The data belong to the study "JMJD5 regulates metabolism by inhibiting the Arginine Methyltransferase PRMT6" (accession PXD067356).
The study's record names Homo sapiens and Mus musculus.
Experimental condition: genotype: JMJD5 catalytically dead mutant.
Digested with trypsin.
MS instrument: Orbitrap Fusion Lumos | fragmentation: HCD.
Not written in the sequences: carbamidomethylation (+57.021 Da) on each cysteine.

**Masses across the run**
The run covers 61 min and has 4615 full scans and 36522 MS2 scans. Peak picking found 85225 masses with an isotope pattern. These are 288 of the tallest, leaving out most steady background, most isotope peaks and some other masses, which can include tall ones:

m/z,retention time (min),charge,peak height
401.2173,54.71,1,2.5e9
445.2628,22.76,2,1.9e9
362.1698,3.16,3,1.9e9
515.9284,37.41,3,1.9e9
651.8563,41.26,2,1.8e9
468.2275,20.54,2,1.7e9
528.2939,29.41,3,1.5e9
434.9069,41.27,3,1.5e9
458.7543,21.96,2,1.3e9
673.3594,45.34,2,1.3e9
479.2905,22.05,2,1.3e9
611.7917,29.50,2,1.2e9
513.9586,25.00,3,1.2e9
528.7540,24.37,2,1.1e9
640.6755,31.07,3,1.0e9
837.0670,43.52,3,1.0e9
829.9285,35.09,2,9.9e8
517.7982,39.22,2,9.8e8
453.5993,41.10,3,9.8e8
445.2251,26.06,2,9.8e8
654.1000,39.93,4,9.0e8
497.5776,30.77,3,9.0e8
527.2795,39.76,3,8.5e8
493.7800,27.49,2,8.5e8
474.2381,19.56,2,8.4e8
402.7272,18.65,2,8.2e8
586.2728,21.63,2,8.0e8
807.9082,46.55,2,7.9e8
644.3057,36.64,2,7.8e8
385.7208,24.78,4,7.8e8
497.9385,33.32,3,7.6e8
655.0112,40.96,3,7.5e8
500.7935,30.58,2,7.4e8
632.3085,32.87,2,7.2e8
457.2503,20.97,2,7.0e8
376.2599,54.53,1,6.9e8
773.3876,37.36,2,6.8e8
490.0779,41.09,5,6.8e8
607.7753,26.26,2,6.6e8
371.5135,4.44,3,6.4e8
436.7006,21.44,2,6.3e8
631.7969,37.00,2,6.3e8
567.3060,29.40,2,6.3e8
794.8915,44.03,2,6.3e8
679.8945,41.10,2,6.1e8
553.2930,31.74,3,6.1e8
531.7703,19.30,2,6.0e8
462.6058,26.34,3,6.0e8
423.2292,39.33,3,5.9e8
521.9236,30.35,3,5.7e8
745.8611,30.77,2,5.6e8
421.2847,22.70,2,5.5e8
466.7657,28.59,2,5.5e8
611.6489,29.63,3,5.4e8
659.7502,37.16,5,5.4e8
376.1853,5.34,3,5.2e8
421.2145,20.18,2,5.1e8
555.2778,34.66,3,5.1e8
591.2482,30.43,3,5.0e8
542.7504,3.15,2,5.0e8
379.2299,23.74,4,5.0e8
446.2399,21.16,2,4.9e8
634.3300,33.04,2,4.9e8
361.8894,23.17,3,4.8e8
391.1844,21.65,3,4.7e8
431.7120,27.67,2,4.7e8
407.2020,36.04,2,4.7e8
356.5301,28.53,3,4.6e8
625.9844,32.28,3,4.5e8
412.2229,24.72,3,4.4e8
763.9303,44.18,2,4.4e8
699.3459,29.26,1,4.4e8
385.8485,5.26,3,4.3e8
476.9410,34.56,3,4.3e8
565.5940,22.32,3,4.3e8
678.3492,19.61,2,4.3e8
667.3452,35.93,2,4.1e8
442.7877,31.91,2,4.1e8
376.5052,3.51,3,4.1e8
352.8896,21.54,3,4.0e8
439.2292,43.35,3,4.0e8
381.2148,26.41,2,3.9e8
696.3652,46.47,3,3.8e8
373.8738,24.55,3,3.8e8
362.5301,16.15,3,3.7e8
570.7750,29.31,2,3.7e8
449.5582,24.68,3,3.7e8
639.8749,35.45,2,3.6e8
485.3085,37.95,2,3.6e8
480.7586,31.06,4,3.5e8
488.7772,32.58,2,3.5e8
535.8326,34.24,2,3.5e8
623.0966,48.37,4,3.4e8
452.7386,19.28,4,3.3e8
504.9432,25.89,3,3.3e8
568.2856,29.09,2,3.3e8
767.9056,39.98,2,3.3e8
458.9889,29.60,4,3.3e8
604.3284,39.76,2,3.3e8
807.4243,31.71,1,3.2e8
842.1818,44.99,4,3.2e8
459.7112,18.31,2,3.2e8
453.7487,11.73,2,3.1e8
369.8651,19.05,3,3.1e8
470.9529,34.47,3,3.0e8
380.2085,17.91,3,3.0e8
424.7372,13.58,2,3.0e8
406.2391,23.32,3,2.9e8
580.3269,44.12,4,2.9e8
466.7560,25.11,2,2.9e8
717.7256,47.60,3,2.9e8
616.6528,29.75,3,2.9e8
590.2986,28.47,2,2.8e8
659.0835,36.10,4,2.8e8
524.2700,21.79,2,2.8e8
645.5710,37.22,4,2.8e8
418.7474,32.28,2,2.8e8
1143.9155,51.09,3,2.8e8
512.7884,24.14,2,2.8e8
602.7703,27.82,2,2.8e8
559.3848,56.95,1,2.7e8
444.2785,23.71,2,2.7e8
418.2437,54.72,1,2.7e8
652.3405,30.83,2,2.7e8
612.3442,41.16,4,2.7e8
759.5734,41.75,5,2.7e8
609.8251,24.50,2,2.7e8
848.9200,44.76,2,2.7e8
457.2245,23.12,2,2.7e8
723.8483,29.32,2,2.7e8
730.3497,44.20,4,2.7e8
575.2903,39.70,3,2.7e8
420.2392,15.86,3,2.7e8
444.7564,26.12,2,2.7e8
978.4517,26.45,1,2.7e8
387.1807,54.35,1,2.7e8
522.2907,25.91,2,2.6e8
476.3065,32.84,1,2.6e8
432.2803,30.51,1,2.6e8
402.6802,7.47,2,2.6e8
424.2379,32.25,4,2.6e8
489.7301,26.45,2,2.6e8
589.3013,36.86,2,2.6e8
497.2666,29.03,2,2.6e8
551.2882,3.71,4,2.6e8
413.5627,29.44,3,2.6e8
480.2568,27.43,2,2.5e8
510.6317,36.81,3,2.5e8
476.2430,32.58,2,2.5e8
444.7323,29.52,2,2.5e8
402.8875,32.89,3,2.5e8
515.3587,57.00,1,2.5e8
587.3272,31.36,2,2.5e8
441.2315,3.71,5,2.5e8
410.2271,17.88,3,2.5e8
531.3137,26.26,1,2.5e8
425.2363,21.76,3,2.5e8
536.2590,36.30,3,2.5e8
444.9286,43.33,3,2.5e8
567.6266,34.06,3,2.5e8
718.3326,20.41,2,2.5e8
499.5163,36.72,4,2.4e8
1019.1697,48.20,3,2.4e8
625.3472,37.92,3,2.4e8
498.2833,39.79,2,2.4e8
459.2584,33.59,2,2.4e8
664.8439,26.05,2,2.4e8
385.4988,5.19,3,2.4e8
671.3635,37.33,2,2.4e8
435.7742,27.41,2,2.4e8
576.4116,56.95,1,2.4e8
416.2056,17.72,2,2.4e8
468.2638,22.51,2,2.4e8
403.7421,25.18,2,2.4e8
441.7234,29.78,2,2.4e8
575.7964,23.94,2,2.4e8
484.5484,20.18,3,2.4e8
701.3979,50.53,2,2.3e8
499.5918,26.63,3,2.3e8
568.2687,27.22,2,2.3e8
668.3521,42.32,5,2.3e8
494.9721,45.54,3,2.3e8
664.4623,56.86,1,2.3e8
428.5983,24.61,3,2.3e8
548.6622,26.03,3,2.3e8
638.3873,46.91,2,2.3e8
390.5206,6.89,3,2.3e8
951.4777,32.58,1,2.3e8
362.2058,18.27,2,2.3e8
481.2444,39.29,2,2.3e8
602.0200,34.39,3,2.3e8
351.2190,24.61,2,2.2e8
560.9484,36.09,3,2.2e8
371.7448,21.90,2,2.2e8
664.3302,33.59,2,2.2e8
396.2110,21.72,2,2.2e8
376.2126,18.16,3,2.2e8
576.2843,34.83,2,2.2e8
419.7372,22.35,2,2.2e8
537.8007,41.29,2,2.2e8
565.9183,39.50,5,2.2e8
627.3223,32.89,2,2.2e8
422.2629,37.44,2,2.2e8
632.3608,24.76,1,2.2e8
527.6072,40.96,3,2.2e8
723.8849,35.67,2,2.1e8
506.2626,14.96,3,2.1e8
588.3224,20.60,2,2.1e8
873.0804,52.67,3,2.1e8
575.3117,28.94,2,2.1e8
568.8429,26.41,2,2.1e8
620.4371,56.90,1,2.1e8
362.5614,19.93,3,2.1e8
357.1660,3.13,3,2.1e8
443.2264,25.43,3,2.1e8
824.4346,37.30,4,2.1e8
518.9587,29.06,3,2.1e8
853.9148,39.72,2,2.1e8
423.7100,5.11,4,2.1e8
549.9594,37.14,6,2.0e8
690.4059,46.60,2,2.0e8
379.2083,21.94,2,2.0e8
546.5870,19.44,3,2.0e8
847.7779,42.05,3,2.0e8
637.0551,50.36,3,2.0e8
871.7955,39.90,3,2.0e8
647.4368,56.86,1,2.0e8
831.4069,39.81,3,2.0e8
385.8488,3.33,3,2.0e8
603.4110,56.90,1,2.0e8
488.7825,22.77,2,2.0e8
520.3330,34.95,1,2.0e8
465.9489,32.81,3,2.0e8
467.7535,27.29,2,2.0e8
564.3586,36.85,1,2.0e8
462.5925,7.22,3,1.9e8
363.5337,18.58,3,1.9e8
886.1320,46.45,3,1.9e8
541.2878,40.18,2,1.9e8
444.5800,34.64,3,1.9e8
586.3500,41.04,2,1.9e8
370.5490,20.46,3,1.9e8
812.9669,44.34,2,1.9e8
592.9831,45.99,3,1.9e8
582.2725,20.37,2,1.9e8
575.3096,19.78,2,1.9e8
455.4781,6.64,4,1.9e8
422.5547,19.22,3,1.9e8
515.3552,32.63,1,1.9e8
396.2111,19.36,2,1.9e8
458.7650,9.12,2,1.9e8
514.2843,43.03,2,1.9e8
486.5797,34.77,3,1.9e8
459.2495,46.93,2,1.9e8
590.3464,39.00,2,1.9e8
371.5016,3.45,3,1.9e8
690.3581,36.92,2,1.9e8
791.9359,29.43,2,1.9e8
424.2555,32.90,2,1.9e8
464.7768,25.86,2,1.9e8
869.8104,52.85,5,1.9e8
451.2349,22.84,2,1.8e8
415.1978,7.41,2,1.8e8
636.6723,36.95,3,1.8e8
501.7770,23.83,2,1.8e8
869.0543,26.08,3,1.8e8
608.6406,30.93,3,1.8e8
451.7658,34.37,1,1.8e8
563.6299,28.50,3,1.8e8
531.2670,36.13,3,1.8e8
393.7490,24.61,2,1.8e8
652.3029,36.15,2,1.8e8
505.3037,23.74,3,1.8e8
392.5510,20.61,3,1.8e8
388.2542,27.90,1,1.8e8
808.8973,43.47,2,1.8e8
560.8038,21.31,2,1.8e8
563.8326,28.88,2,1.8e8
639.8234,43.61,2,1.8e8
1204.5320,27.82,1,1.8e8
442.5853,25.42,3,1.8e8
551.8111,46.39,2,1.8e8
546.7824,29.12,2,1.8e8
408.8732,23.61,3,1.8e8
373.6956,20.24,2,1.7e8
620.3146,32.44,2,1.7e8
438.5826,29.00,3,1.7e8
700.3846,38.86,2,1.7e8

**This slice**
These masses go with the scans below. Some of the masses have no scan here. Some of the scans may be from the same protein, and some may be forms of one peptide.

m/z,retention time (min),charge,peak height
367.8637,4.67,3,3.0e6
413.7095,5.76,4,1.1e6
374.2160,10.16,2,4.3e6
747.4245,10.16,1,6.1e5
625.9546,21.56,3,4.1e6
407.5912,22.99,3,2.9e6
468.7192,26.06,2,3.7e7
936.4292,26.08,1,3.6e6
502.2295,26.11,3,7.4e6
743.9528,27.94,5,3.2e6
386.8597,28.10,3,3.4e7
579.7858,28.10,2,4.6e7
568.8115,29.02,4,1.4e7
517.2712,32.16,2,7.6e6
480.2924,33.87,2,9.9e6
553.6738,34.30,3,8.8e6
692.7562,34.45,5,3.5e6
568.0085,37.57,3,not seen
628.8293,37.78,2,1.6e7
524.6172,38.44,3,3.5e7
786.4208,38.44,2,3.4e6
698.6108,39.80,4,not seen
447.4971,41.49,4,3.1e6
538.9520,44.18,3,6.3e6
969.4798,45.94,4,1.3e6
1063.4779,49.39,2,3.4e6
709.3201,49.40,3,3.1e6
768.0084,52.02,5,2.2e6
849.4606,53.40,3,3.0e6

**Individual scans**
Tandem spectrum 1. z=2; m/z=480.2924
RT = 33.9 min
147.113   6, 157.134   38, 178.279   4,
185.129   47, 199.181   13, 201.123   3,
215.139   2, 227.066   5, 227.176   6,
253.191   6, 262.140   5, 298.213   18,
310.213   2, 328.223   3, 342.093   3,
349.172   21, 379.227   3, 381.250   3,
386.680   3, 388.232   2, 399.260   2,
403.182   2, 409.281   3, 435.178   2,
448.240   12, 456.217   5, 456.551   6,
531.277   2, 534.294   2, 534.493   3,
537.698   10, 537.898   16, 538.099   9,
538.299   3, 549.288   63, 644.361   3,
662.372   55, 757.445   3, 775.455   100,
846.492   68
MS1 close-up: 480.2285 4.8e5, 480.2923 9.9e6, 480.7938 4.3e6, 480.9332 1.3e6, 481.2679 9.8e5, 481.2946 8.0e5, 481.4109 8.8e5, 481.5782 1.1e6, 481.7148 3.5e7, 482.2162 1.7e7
Possible peptides:
#1 IALITVSDK: secure, 99%
From: Protocadherin-9 (PCDH9, Q9HC56)
Peak identities:
m/z 147.113: y1
m/z 262.140: y2
m/z 349.172: y3
m/z 448.240: y4
m/z 549.288: y5
m/z 662.372: y6
m/z 775.455: y7
m/z 388.232: y7^2
m/z 846.492: y8
m/z 185.129: b2
m/z 298.213: b3
m/z 531.277: y5-18
m/z 644.361: y6-18
m/z 757.445: y7-18
m/z 379.227: y7-18^2
m/z 157.134: a2
m/z 199.181: int. LI-28
m/z 201.123: int. TV
m/z 215.139: int. IT
m/z 227.176: int. LI
m/z 310.213: int. LIT-18
m/z 328.223: int. LIT
m/z 399.260: int. ALIT
m/z 403.182: int. TVSD

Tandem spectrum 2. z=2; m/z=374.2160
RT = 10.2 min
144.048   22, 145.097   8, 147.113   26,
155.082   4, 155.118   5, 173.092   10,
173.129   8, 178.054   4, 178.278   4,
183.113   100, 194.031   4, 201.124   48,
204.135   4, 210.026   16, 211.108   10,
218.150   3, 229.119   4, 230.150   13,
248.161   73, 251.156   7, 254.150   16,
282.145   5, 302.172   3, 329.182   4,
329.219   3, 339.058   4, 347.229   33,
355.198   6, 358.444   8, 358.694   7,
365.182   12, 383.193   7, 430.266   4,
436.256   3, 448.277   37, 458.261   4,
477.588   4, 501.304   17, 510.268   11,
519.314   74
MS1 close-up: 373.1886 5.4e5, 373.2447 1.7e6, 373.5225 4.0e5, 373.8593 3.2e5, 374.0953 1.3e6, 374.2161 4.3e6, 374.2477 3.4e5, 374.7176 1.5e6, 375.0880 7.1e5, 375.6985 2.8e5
Possible peptides:
#1 EVATVTK: secure, 98%
From: DNA-directed RNA polymerase III subunit RPC5 (POLR3E, Q9NVU0)
Peak identities:
m/z 147.113: y1
m/z 248.161: y2
m/z 347.229: y3
m/z 448.277: y4
m/z 519.314: y5
m/z 229.119: b2
m/z 230.150: y2-18
m/z 329.219: y3-18
m/z 430.266: y4-18
m/z 501.304: y5-18
m/z 251.156: y5-18^2
m/z 211.108: b2-18
m/z 282.145: b3-18
m/z 383.193: b4-18
m/z 201.124: a2
m/z 145.097: int. AT-28
m/z 155.082: int. AT-18
m/z 173.092: int. AT
m/z 302.172: int. TVT

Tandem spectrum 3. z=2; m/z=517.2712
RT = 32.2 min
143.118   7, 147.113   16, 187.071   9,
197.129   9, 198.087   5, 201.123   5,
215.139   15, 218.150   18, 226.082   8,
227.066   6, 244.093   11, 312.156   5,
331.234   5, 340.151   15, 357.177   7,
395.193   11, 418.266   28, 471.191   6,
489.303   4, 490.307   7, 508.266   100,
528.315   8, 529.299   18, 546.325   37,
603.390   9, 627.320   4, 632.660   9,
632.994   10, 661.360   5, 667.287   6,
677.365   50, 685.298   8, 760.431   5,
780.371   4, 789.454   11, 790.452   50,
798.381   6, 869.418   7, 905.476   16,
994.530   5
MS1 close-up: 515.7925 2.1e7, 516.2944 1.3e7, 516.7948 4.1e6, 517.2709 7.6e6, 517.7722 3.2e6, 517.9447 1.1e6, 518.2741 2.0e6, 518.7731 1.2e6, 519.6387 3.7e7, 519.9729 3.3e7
Possible peptides:
#1 QDLMQSLAK: secure, 99%
From: Protein WWC2 (WWC2, Q6AWC2)
Peak identities:
m/z 147.113: y1
m/z 218.150: y2
m/z 331.234: y3
m/z 418.266: y4
m/z 546.325: y5
m/z 677.365: y6
m/z 790.452: y7
m/z 905.476: y8
m/z 244.093: b2
m/z 357.177: b3
m/z 201.123: y2-17
m/z 528.315: y5-18
m/z 529.299: y5-17
m/z 226.082: b2-18
m/z 227.066: b2-17
m/z 340.151: b3-17
m/z 471.191: b4-17
m/z 685.298: b6-18
m/z 798.381: b7-18
m/z 869.418: b8-18
m/z 508.266: p-18^2

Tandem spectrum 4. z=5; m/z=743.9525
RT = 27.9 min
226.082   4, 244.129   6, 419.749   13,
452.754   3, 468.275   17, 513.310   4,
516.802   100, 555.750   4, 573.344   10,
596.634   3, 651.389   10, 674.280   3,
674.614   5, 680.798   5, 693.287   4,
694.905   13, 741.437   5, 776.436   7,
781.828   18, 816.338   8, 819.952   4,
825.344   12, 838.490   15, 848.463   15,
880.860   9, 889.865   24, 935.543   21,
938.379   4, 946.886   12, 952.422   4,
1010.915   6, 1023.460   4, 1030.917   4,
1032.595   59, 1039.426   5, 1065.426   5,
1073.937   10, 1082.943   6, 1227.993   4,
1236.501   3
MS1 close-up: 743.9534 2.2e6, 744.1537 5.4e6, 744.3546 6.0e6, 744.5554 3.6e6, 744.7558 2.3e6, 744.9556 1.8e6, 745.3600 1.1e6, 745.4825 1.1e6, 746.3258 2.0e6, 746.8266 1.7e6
Possible peptides:
#1 NEQESRHAASYSSDSENQGSYSGVIPPPPGRGQVK: secure, 99%
From: RalBP1-associated Eps domain-containing protein 1 (REPS1, Q96D71)
Peak identities:
m/z 741.437: y7
m/z 838.490: y8
m/z 419.749: y8^2
m/z 935.543: y9
m/z 468.275: y9^2
m/z 1032.595: y10
m/z 516.802: y10^2
m/z 573.344: y11^2
m/z 651.389: y13^2
m/z 694.905: y14^2
m/z 776.436: y15^2
m/z 819.952: y16^2
m/z 848.463: y17^2
m/z 952.422: b8
m/z 1023.460: b9
m/z 555.750: b10^2
m/z 680.798: b12^2
m/z 781.828: b14^2
m/z 825.344: b15^2
m/z 889.865: b16^2
m/z 946.886: b17^2
m/z 1010.915: b18^2
m/z 674.280: b18^3
m/z 1039.426: b19^2
m/z 693.287: b19^3
m/z 1082.943: b20^2
m/z 1236.501: b23^2
m/z 226.082: b2-18
m/z 816.338: b15-18^2
m/z 880.860: b16-18^2
m/z 938.379: b17-17^2
m/z 1030.917: b19-17^2
m/z 1073.937: b20-18^2
m/z 1227.993: b23-17^2
m/z 244.129: int. SGV
m/z 674.614: b18^3 iso1

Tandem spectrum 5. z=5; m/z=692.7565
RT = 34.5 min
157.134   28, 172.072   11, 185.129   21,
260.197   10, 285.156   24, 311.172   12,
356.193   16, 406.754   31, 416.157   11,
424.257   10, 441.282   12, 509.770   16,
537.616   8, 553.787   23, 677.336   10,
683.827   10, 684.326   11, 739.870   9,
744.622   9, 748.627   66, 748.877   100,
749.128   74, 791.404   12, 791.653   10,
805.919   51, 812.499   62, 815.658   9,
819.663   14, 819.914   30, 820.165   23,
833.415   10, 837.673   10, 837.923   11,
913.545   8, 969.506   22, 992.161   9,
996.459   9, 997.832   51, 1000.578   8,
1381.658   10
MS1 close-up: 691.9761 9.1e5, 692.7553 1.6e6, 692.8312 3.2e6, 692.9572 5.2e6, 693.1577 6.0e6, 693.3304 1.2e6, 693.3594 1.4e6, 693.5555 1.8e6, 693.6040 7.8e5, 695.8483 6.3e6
Possible peptides:
#1 LANGLPLGRAAGTDSFNGHPPQGCASTPVARELK: uncertain, 60%
#2 something else: uncertain, 40%
From: DNA-directed RNA polymerase III subunit RPC5 (POLR3E, Q9NVU0), if the peptide is right
Peak identities:
m/z 260.197: y2
m/z 812.499: y7
m/z 406.754: y7^2
m/z 913.545: y8
m/z 1000.578: y9
m/z 805.919: y15^2
m/z 537.616: y15^3
m/z 997.832: y29^3
m/z 185.129: b2
m/z 356.193: b4
m/z 748.877: y14-17^2
m/z 819.914: b17-17^2
m/z 157.134: a2
m/z 172.072: int. NG
m/z 285.156: int. NGL

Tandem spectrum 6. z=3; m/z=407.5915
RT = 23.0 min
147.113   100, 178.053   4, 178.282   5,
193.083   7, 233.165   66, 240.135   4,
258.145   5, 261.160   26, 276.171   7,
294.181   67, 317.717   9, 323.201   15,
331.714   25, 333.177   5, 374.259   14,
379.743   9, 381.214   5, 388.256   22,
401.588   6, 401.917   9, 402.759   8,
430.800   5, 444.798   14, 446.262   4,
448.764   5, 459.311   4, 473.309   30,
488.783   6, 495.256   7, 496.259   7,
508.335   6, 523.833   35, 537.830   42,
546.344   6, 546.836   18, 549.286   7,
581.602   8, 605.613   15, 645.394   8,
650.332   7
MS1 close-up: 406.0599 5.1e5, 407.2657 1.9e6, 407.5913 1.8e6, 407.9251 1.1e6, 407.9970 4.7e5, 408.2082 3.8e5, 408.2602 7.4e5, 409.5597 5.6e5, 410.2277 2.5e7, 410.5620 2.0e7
Possible peptides:
#1 RRVIHLLGEK: secure, 99%
From: Protein WWC2 (WWC2, Q6AWC2)
Peak identities:
m/z 147.113: y1
m/z 333.177: y3
m/z 446.262: y4
m/z 331.714: b5^2
m/z 388.256: b6^2
m/z 444.798: b7^2
m/z 473.309: b8^2
m/z 537.830: b9^2
m/z 258.145: y2-18
m/z 523.833: y9-18^2
m/z 508.335: b4-17
m/z 645.394: b5-17
m/z 323.201: b5-17^2
m/z 379.743: b6-17^2
m/z 401.588: p-18^3
m/z 401.917: p-17^3

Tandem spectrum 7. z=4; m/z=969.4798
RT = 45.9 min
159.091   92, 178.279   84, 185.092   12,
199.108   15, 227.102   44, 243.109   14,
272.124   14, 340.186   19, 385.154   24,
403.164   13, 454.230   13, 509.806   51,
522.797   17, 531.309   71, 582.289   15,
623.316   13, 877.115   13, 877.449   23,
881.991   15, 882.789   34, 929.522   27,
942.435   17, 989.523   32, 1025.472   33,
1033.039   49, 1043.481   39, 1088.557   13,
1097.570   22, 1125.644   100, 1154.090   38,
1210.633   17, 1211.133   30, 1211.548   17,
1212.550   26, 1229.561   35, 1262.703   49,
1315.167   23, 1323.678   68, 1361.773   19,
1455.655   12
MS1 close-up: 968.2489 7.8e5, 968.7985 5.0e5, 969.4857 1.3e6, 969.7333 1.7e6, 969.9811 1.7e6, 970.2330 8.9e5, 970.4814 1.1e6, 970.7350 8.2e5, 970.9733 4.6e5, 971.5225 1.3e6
Possible peptides:
#1 SPSMPSLNQTWPELNQSSEDTAIVHPVPIRMTPSK: probable, 90%
From: a variant or close relative of RalBP1-associated Eps domain-containing protein 1 (REPS1, Q96D71)
Peak identities:
m/z 929.522: y8
m/z 1125.644: y10
m/z 1262.703: y11
m/z 1361.773: y12
m/z 989.523: y18^2
m/z 1033.039: y19^2
m/z 1154.090: y21^2
m/z 1210.633: y22^2
m/z 1323.678: y24^2
m/z 882.789: y24^3
m/z 185.092: b2
m/z 272.124: b3
m/z 403.164: b4
m/z 942.435: b9
m/z 1043.481: b10
m/z 1229.561: b11
m/z 1455.655: b13
m/z 1088.557: y20-17^2
m/z 1315.167: y24-17^2
m/z 385.154: b4-18
m/z 1025.472: b10-18
m/z 1211.548: b11-18
m/z 199.108: int. TP
m/z 227.102: int. PE
m/z 243.109: int. NQ
m/z 340.186: int. PEL
m/z 454.230: int. PELN
m/z 582.289: int. PELNQ
m/z 159.091: imm. W
m/z 1211.133: y22^2 iso1

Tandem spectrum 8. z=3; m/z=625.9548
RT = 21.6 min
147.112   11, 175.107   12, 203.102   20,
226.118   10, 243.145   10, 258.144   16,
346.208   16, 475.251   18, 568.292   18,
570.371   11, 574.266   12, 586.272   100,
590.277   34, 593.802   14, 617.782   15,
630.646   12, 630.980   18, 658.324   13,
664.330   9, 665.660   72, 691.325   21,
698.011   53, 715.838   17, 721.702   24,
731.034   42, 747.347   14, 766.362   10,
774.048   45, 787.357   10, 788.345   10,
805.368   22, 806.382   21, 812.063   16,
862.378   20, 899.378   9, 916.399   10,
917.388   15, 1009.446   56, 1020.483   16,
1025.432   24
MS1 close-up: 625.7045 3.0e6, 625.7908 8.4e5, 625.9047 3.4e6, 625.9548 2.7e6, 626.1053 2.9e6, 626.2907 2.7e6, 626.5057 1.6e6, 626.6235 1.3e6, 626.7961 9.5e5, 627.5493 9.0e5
Possible peptides:
#1 ETNTDEAANDNMAVRPK: probable, 90%
From: Protein WWC2 (WWC2, Q6AWC2)
Peak identities:
m/z 147.112: y1
m/z 570.371: y5
m/z 593.802: y11^2
m/z 658.324: y12^2
m/z 715.838: y13^2
m/z 766.362: y14^2
m/z 203.102: a2

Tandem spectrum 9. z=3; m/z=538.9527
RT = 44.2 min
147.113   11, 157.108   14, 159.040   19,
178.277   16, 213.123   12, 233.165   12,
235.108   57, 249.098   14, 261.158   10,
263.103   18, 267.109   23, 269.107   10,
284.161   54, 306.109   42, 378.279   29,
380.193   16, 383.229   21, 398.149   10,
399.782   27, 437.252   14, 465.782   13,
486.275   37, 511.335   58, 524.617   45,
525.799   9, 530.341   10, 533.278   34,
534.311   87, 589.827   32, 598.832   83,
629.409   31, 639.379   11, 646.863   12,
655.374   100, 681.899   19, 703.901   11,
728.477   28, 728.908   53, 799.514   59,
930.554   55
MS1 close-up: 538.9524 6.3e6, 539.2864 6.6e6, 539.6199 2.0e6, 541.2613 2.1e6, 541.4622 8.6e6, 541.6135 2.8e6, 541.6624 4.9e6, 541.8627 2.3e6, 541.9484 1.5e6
Possible peptides:
#1 (carb)-DFLEHMAVVRINK: probable, 90%
From: DNA-directed RNA polymerase III subunit RPC5 (POLR3E, Q9NVU0)
Peak identities:
m/z 147.113: y1
m/z 261.158: y2
m/z 530.341: y4
m/z 629.409: y5
m/z 728.477: y6
m/z 799.514: y7
m/z 930.554: y8
m/z 465.782: y8^2
m/z 534.311: y9^2
m/z 598.832: y10^2
m/z 655.374: y11^2
m/z 437.252: y11^3
m/z 728.908: y12^2
m/z 486.275: y12^3
m/z 159.040: b1
m/z 306.109: b2
m/z 525.799: y9-17^2
m/z 589.827: y10-18^2
m/z 646.863: y11-17^2
m/z 533.278: p-17^3
m/z 249.098: int. EH-18
m/z 267.109: int. EH
m/z 269.107: int. HM
m/z 380.193: int. LEH
m/z 398.149: int. EHM

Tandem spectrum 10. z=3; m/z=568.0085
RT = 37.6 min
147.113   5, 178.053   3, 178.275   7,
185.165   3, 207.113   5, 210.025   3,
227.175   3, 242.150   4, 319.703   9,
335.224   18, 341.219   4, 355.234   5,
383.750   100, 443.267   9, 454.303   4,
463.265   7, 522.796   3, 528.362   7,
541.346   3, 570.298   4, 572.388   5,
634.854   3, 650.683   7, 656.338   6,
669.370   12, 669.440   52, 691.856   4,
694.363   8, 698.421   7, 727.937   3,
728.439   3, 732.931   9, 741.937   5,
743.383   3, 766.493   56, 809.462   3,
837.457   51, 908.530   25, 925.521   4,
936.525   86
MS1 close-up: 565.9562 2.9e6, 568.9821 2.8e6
Possible peptides:
#1 (carb)-EQLRVPAVPPGVRIK: favoured, 70%
#2 something else: outside chance, 30%
From: DNA-directed RNA polymerase III subunit RPC5 (POLR3E, Q9NVU0), if the peptide is right
Peak identities:
m/z 147.113: y1
m/z 572.388: y5
m/z 669.440: y6
m/z 335.224: y6^2
m/z 766.493: y7
m/z 383.750: y7^2
m/z 570.298: b4
m/z 669.370: b5
m/z 837.457: b7
m/z 936.525: b8
m/z 634.854: b12-18^2
m/z 809.462: a7
m/z 908.530: a8
m/z 242.150: int. QL

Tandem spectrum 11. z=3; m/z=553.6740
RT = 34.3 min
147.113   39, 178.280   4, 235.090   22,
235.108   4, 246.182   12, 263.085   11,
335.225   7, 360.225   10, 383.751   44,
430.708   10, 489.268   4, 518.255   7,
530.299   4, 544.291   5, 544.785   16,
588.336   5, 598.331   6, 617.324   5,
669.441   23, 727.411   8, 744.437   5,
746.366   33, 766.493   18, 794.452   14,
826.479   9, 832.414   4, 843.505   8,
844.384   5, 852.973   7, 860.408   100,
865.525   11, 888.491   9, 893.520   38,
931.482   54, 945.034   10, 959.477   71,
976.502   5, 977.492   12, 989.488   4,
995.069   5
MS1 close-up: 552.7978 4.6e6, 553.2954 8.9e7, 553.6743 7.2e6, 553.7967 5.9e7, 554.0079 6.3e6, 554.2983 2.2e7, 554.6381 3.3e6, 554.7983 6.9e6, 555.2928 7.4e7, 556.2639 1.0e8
Possible peptides:
#1 EQLRVPAVPPGVRIK: probable, 90%
From: DNA-directed RNA polymerase III subunit RPC5 (POLR3E, Q9NVU0)
Peak identities:
m/z 147.113: y1
m/z 669.441: y6
m/z 335.225: y6^2
m/z 766.493: y7
m/z 383.751: y7^2
m/z 794.452: b7
m/z 893.520: b8
m/z 865.525: a8

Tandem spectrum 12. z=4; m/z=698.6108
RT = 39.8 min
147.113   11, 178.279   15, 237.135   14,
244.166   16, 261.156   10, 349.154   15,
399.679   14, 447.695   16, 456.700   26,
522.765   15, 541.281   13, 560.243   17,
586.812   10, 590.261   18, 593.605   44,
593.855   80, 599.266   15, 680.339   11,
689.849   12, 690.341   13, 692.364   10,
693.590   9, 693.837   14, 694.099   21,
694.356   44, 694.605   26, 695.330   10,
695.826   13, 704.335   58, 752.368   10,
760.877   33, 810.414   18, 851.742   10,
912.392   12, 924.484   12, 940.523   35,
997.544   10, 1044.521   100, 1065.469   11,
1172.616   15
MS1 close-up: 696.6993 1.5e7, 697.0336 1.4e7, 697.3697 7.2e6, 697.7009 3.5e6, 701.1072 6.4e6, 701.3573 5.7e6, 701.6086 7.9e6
Possible peptides: no peptide assigned

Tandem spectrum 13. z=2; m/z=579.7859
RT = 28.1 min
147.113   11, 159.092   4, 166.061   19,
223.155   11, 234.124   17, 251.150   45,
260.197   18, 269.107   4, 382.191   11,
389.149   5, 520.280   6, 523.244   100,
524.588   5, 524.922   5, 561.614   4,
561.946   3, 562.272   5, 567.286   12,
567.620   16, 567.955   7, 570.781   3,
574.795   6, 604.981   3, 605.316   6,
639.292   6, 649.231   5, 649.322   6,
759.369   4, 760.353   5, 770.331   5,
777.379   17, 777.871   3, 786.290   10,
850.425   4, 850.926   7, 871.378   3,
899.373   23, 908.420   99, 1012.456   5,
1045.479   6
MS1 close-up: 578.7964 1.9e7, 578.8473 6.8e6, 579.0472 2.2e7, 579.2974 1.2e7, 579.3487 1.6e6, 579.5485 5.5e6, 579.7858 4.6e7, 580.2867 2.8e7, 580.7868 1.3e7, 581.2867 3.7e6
Possible peptides:
#1 IHMQEMELK: secure, 99%
From: RalBP1-associated Eps domain-containing protein 1 (REPS1, Q96D71)
Peak identities:
m/z 147.113: y1
m/z 260.197: y2
m/z 520.280: y4
m/z 649.322: y5
m/z 777.379: y6
m/z 908.420: y7
m/z 1045.479: y8
m/z 523.244: y8^2
m/z 251.150: b2
m/z 382.191: b3
m/z 639.292: b5
m/z 770.331: b6
m/z 899.373: b7
m/z 1012.456: b8
m/z 759.369: y6-18
m/z 760.353: y6-17
m/z 223.155: a2
m/z 871.378: a7
m/z 570.781: p-18^2
m/z 269.107: int. HM
m/z 389.149: int. MQE

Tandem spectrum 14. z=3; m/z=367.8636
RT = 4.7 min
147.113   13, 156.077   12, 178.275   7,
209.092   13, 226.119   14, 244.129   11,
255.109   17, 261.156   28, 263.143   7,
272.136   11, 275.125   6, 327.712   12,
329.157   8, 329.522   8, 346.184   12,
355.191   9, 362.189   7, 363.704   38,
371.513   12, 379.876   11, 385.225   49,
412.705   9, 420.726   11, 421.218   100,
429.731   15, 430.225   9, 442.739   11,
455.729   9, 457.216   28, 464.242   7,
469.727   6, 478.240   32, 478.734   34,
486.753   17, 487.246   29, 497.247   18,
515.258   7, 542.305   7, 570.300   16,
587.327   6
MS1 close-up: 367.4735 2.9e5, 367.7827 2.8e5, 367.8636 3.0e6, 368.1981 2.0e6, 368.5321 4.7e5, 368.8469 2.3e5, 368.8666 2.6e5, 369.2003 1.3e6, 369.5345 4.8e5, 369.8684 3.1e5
Possible peptides:
#1 DRGQIRDNK: secure, 99%
From: NHL repeat-containing protein 2 (NHLRC2, Q8NBF2)
Peak identities:
m/z 147.113: y1
m/z 261.156: y2
m/z 329.522: y8^3
m/z 272.136: b2
m/z 329.157: b3
m/z 457.216: b4
m/z 570.300: b5
m/z 363.704: b6^2
m/z 421.218: b7^2
m/z 478.240: b8^2
m/z 244.129: y2-17
m/z 515.258: y4-17
m/z 255.109: b2-17
m/z 156.077: b3-18^2
m/z 355.191: b6-17^2
m/z 412.705: b7-17^2
m/z 469.727: b8-17^2
m/z 542.305: a5
m/z 362.189: p-17^3

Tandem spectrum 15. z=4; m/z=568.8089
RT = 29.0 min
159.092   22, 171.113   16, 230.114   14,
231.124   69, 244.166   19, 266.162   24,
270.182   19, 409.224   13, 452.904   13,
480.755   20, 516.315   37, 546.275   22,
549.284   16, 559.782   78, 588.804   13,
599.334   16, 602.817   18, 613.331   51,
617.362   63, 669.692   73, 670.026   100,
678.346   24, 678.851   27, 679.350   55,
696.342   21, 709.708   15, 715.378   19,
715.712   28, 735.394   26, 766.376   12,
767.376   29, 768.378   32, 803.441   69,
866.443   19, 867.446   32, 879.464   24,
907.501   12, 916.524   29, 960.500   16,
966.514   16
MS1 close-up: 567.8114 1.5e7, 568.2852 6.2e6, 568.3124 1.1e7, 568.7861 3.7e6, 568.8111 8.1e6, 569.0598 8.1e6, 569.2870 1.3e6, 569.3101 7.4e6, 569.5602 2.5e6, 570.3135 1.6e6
Possible peptides:
#1 KHPDVVQRQHMLWTGIQAK: probable, 90%
From: DNA-directed RNA polymerase III subunit RPC5 (POLR3E, Q9NVU0)
Peak identities:
m/z 516.315: y5
m/z 617.362: y6
m/z 803.441: y7
m/z 916.524: y8
m/z 669.692: y17^3
m/z 715.378: y18^3
m/z 266.162: b2
m/z 613.331: b10^2
m/z 409.224: b10^3
m/z 678.851: b11^2
m/z 452.904: b11^3
m/z 735.394: b12^2
m/z 159.092: imm. W
m/z 670.026: y17^3 iso1
m/z 715.712: y18^3 iso1

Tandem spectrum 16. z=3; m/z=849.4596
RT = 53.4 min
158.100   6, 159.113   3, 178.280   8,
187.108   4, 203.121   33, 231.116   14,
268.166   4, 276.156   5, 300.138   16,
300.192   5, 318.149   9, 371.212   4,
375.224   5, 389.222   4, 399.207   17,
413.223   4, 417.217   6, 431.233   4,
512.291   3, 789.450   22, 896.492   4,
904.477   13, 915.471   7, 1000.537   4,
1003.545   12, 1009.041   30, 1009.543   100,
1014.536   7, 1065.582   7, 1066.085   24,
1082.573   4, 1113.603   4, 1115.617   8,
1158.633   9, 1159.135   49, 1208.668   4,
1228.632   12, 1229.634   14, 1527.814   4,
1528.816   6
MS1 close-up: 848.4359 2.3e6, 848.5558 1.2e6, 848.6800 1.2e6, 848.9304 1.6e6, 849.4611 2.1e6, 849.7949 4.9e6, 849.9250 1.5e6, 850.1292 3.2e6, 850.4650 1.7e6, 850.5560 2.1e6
Possible peptides:
#1 MVSVLPIFRSENAVVDGPFLVEK: probable, 90%
From: NHL repeat-containing protein 2 (NHLRC2, Q8NBF2)
Peak identities:
m/z 276.156: y2
m/z 375.224: y3
m/z 789.450: y7
m/z 904.477: y8
m/z 1003.545: y9
m/z 1009.041: y18^2
m/z 1065.582: y19^2
m/z 1158.633: y21^2
m/z 231.116: b2
m/z 318.149: b3
m/z 417.217: b4
m/z 1000.537: y18-17^2
m/z 300.138: b3-18
m/z 399.207: b4-18
m/z 512.291: b5-18
m/z 1113.603: b10-17
m/z 203.121: a2
m/z 389.222: a4
m/z 159.113: int. VS-28
m/z 187.108: int. VS
m/z 300.192: int. SVL

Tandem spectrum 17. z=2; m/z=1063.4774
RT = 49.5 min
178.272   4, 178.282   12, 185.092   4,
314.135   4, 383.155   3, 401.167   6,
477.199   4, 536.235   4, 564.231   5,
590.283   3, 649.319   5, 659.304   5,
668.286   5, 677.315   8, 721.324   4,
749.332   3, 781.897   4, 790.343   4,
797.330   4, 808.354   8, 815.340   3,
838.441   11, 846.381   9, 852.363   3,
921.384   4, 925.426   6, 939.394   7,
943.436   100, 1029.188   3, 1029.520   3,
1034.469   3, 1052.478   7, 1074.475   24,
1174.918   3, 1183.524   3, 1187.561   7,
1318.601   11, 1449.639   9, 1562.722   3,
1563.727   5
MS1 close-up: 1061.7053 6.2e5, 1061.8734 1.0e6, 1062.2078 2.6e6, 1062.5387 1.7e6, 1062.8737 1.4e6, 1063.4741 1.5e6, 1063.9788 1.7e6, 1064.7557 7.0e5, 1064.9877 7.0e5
Possible peptides:
#1 SPSEYLMMLMPPSQEEEK: secure, 99%
From: DNA-directed RNA polymerase III subunit RPC5 (POLR3E, Q9NVU0)
Peak identities:
m/z 749.332: y6
m/z 846.381: y7
m/z 943.436: y8
m/z 1074.475: y9
m/z 1187.561: y10
m/z 1318.601: y11
m/z 1449.639: y12
m/z 1562.722: y13
m/z 185.092: b2
m/z 401.167: b4
m/z 564.231: b5
m/z 677.315: b6
m/z 808.354: b7
m/z 939.394: b8
m/z 1052.478: b9
m/z 1183.524: b10
m/z 925.426: y8-18
m/z 383.155: b4-18
m/z 659.304: b6-18
m/z 790.343: b7-18
m/z 921.384: b8-18
m/z 1034.469: b9-18
m/z 536.235: a5
m/z 649.319: a6
m/z 314.135: int. PSE
m/z 477.199: int. PSEY
m/z 590.283: int. PSEYL
m/z 668.286: int. PPSQEE
m/z 721.324: int. PSEYLM
m/z 1563.727: y13 iso1

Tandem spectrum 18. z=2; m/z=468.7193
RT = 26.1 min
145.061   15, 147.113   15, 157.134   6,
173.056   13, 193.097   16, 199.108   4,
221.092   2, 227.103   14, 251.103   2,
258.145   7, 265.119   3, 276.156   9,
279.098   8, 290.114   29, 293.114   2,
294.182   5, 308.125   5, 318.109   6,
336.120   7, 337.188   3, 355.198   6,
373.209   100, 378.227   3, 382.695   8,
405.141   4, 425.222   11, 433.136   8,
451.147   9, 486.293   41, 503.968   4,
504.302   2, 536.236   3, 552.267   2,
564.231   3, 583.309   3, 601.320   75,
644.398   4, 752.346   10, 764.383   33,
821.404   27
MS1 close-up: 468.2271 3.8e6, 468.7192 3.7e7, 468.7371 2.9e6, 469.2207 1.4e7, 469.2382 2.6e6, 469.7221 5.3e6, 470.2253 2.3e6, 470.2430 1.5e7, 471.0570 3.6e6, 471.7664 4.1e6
Possible peptides:
#1 N(deam)GYDLPEK: secure, 99%
From: RalBP1-associated Eps domain-containing protein 1 (REPS1, Q96D71)
Peak identities:
m/z 147.113: y1
m/z 276.156: y2
m/z 373.209: y3
m/z 486.293: y4
m/z 601.320: y5
m/z 764.383: y6
m/z 382.695: y6^2
m/z 821.404: y7
m/z 173.056: b2
m/z 336.120: b3
m/z 451.147: b4
m/z 564.231: b5
m/z 258.145: y2-18
m/z 355.198: y3-18
m/z 583.309: y5-18
m/z 318.109: b3-18
m/z 433.136: b4-18
m/z 145.061: a2
m/z 308.125: a3
m/z 536.236: a5
m/z 193.097: int. GY-28
m/z 199.108: int. PE-28
m/z 221.092: int. GY
m/z 227.103: int. PE
m/z 251.103: int. YD-28
m/z 279.098: int. YD

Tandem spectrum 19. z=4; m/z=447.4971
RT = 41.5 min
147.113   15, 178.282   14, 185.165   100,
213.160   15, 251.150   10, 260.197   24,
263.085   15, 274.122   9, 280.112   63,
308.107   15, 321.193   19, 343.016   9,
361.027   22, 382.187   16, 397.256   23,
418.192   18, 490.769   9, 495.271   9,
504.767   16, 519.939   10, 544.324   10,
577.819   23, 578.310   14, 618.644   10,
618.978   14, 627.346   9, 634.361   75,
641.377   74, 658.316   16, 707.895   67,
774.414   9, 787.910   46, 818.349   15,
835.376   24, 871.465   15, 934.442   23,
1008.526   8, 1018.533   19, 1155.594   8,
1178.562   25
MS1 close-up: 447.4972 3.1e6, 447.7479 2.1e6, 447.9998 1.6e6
Possible peptides:
#1 VICFIEREVPFHLK: secure, 99%
From: Protocadherin-9 (PCDH9, Q9HC56)
Peak identities:
m/z 147.113: y1
m/z 260.197: y2
m/z 397.256: y3
m/z 544.324: y4
m/z 641.377: y5
m/z 321.193: y5^2
m/z 577.819: y9^2
m/z 634.361: y10^2
m/z 707.895: y11^2
m/z 787.910: y12^2
m/z 213.160: b2
m/z 185.165: a2
m/z 251.150: int. HL
m/z 274.122: int. IC
m/z 280.112: int. CF-28
m/z 308.107: int. CF
m/z 382.187: int. PFH
m/z 495.271: int. PFHL

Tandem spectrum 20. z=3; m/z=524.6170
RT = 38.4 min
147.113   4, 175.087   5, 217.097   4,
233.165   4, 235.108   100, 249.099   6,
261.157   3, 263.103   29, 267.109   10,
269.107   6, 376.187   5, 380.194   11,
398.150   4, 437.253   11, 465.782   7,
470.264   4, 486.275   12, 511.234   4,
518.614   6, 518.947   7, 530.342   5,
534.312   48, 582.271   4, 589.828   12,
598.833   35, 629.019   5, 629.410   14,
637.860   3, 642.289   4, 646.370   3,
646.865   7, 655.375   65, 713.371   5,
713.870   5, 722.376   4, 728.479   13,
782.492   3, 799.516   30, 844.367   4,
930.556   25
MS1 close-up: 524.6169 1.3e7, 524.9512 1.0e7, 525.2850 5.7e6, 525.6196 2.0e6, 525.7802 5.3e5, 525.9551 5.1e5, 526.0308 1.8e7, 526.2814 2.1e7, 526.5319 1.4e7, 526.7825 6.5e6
Relative to scan 9, the neutral mass is about 43.01 Da lighter. The peaks in common include that scan's y7, y8, y8^2, y9^2, y10^2, y11^2, y11^3 and y12^3. Shifted by that mass: scan 9's b2 to 263.103.
Possible peptides:
#1 DFLEHMAVVRINK: secure, 99%
From: DNA-directed RNA polymerase III subunit RPC5 (POLR3E, Q9NVU0)
Peak identities:
m/z 147.113: y1
m/z 261.157: y2
m/z 530.342: y4
m/z 629.410: y5
m/z 728.479: y6
m/z 799.516: y7
m/z 930.556: y8
m/z 465.782: y8^2
m/z 534.312: y9^2
m/z 598.833: y10^2
m/z 655.375: y11^2
m/z 437.253: y11^3
m/z 486.275: y12^3
m/z 263.103: b2
m/z 376.187: b3
m/z 642.289: b5
m/z 844.367: b7
m/z 713.371: b12^2
m/z 782.492: y7-17
m/z 589.828: y10-18^2
m/z 646.370: y11-18^2
m/z 646.865: y11-17^2
m/z 235.108: a2
m/z 518.614: p-18^3
m/z 518.947: p-17^3
m/z 249.099: int. EH-18
m/z 267.109: int. EH
m/z 269.107: int. HM
m/z 380.194: int. LEH
m/z 398.150: int. EHM
m/z 511.234: int. LEHM
m/z 713.870: b12^2 iso1

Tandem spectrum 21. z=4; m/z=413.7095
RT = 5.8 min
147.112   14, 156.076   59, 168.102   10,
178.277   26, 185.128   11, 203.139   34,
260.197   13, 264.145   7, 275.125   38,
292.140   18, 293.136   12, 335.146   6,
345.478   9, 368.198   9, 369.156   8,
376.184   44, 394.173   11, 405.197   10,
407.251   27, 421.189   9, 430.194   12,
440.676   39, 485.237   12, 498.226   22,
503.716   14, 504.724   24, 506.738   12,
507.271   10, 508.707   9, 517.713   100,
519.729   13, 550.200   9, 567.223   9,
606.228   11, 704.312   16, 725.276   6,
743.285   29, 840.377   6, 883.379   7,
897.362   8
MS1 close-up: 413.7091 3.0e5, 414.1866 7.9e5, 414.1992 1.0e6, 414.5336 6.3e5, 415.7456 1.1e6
Possible peptides:
#1 RLHVNDASHNHHSK: uncertain, 60%
#2 something else: uncertain, 40%
From: Cyclin-T2 (CCNT2, O60583), if the peptide is right
Peak identities:
m/z 147.112: y1
m/z 407.251: b3
m/z 368.198: b6^2

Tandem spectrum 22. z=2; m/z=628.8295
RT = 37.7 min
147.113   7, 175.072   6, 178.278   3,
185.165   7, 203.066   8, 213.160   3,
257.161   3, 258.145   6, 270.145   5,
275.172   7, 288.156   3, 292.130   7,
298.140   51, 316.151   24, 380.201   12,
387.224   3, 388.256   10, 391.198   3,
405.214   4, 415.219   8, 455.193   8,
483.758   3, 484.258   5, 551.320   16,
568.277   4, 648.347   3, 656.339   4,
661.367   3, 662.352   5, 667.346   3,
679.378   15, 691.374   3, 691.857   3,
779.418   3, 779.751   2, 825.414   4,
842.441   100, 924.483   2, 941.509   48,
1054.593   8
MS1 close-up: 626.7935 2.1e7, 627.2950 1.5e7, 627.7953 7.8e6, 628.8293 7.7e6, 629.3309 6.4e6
Possible peptides:
#1 DSLVYQYLQK: secure, 99%
From: NHL repeat-containing protein 2 (NHLRC2, Q8NBF2)
Peak identities:
m/z 147.113: y1
m/z 275.172: y2
m/z 388.256: y3
m/z 551.320: y4
m/z 679.378: y5
m/z 842.441: y6
m/z 941.509: y7
m/z 1054.593: y8
m/z 203.066: b2
m/z 316.151: b3
m/z 415.219: b4
m/z 257.161: y2-18
m/z 258.145: y2-17
m/z 662.352: y5-17
m/z 825.414: y6-17
m/z 924.483: y7-17
m/z 298.140: b3-18
m/z 175.072: a2
m/z 288.156: a3
m/z 387.224: a4
m/z 185.165: int. LV-28
m/z 213.160: int. LV
m/z 292.130: int. YQ
m/z 391.198: int. VYQ
m/z 405.214: int. QYL
m/z 455.193: int. YQY
m/z 568.277: int. YQYL

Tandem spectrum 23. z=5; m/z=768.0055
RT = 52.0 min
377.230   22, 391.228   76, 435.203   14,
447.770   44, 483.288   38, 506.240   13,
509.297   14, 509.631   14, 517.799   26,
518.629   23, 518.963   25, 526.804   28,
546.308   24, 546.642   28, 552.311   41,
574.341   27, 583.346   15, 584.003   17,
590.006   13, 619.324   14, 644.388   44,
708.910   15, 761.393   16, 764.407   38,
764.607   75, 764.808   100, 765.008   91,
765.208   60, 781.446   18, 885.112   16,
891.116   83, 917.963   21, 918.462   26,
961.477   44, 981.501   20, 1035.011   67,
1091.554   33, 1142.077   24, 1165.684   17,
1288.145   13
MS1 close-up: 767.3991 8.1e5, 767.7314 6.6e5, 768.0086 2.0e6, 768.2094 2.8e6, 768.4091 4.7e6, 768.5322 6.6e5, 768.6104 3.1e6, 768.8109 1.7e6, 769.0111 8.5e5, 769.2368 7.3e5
Possible peptides:
#1 RLFNLHLASLPPGHTLFSGISDRMLQDTVLAAGCK: probable, 90%
From: DNA-directed RNA polymerase III subunit RPC5 (POLR3E, Q9NVU0)
Peak identities:
m/z 435.203: y4
m/z 506.240: y5
m/z 619.324: y6
m/z 917.963: y17^2
m/z 961.477: y18^2
m/z 1035.011: y19^2
m/z 1091.554: y20^2
m/z 1142.077: y21^2
m/z 891.116: y25^3
m/z 981.501: y28^3
m/z 644.388: b5
m/z 781.446: b6
m/z 391.228: b6^2
m/z 447.770: b7^2
m/z 483.288: b8^2
m/z 526.804: b9^2
m/z 1165.684: b10
m/z 583.346: b10^2
m/z 708.910: b13^2
m/z 518.629: b14^3
m/z 552.311: b15^3
m/z 590.006: b16^3
m/z 517.799: b9-18^2
m/z 574.341: b10-18^2
m/z 764.407: p-18^5
m/z 764.607: p-17^5
m/z 518.963: b14^3 iso1
m/z 764.808: p-17^5 iso1
m/z 765.008: p-17^5 iso2
m/z 765.208: p-17^5 iso3
m/z 918.462: y17^2 iso1

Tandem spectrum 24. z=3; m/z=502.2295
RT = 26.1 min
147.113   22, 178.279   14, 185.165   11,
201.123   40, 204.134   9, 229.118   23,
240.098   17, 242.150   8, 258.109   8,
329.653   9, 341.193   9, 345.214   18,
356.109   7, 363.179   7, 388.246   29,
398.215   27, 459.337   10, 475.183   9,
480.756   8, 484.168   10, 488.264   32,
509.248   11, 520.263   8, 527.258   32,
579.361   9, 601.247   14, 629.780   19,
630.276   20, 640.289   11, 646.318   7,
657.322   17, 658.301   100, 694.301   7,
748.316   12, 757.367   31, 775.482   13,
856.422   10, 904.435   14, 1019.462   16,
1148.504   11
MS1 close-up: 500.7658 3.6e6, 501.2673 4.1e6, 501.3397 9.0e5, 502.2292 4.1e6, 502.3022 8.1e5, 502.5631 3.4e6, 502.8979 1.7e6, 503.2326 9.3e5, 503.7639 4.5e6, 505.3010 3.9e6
Possible peptides:
#1 VEQEDFVMEGHGK: secure, 99%
From: Trinucleotide repeat-containing gene 6B protein (Tnrc6b, Q8BKI2, Mus musculus)
Peak identities:
m/z 147.113: y1
m/z 204.134: y2
m/z 341.193: y3
m/z 398.215: y4
m/z 527.258: y5
m/z 658.301: y6
m/z 329.653: y6^2
m/z 757.367: y7
m/z 904.435: y8
m/z 1019.462: y9
m/z 1148.504: y10
m/z 229.118: b2
m/z 601.247: b5
m/z 748.316: b6
m/z 509.248: y5-18
m/z 640.289: y6-18
m/z 629.780: y11-18^2
m/z 630.276: y11-17^2
m/z 694.301: y12-18^2
m/z 201.123: a2
m/z 240.098: int. EQ-18
m/z 258.109: int. EQ

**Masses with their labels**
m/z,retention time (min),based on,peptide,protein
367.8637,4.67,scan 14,DRGQIRDNK,NHLRC2
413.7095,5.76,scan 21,RLHVNDASHNHHSK (uncertain),"CCNT2, if the peptide is right"
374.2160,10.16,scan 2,EVATVTK,POLR3E
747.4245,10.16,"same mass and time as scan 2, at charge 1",EVATVTK,POLR3E
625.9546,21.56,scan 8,ETNTDEAANDNMAVRPK,WWC2
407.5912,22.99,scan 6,RRVIHLLGEK,WWC2
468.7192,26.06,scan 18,N(deam)GYDLPEK,REPS1
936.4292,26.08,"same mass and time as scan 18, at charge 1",N(deam)GYDLPEK,REPS1
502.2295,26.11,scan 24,VEQEDFVMEGHGK,Tnrc6b
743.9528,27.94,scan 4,NEQESRHAASYSSDSENQGSYSGVIPPPPGRGQVK,REPS1
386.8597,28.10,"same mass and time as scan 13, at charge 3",IHMQEMELK,REPS1
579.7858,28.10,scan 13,IHMQEMELK,REPS1
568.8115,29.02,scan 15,KHPDVVQRQHMLWTGIQAK,POLR3E
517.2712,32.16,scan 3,QDLMQSLAK,WWC2
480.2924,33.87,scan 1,IALITVSDK,PCDH9
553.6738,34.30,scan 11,EQLRVPAVPPGVRIK,POLR3E
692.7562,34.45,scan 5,LANGLPLGRAAGTDSFNGHPPQGCASTPVARELK (uncertain),"POLR3E, if the peptide is right"
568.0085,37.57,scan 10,(carb)-EQLRVPAVPPGVRIK (uncertain),"POLR3E, if the peptide is right"
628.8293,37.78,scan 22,DSLVYQYLQK,NHLRC2
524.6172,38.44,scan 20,DFLEHMAVVRINK,POLR3E
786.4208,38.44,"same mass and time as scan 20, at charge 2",DFLEHMAVVRINK,POLR3E
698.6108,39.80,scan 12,unassigned,-
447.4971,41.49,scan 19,VICFIEREVPFHLK,PCDH9
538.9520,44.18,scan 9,(carb)-DFLEHMAVVRINK,POLR3E
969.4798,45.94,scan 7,SPSMPSLNQTWPELNQSSEDTAIVHPVPIRMTPSK,a variant or close relative of REPS1
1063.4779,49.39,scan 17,SPSEYLMMLMPPSQEEEK,POLR3E
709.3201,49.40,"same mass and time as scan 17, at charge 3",SPSEYLMMLMPPSQEEEK,POLR3E
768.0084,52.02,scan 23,RLFNLHLASLPPGHTLFSGISDRMLQDTVLAAGCK,POLR3E
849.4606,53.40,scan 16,MVSVLPIFRSENAVVDGPFLVEK,NHLRC2

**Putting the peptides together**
- Scans 1 and 19: 2 peptides of Protocadherin-9 (PCDH9, Q9HC56). These scans cover residues 383-391 and 399-412 of its 1237 residues.
- Scans 2, 9, 11, 15, 17, 20 and 23: 6 peptides of DNA-directed RNA polymerase III subunit RPC5 (POLR3E, Q9NVU0). These scans cover residues 241-258, 370-376, 384-396, 411-429, 484-498 and 583-617 of its 708 residues. Scans 5 and 10 may belong here too.
- Scans 3, 6 and 8: 3 peptides of Protein WWC2 (WWC2, Q6AWC2). These scans cover residues 240-248, 645-654 and 965-981 of its 1192 residues.
- Scans 4, 7, 13 and 18: 4 peptides of RalBP1-associated Eps domain-containing protein 1 (REPS1, Q96D71) or of its close relatives.
- Scans 14, 16 and 22: 3 peptides of NHL repeat-containing protein 2 (NHLRC2, Q8NBF2). These scans cover residues 35-44, 200-208 and 565-587 of its 726 residues.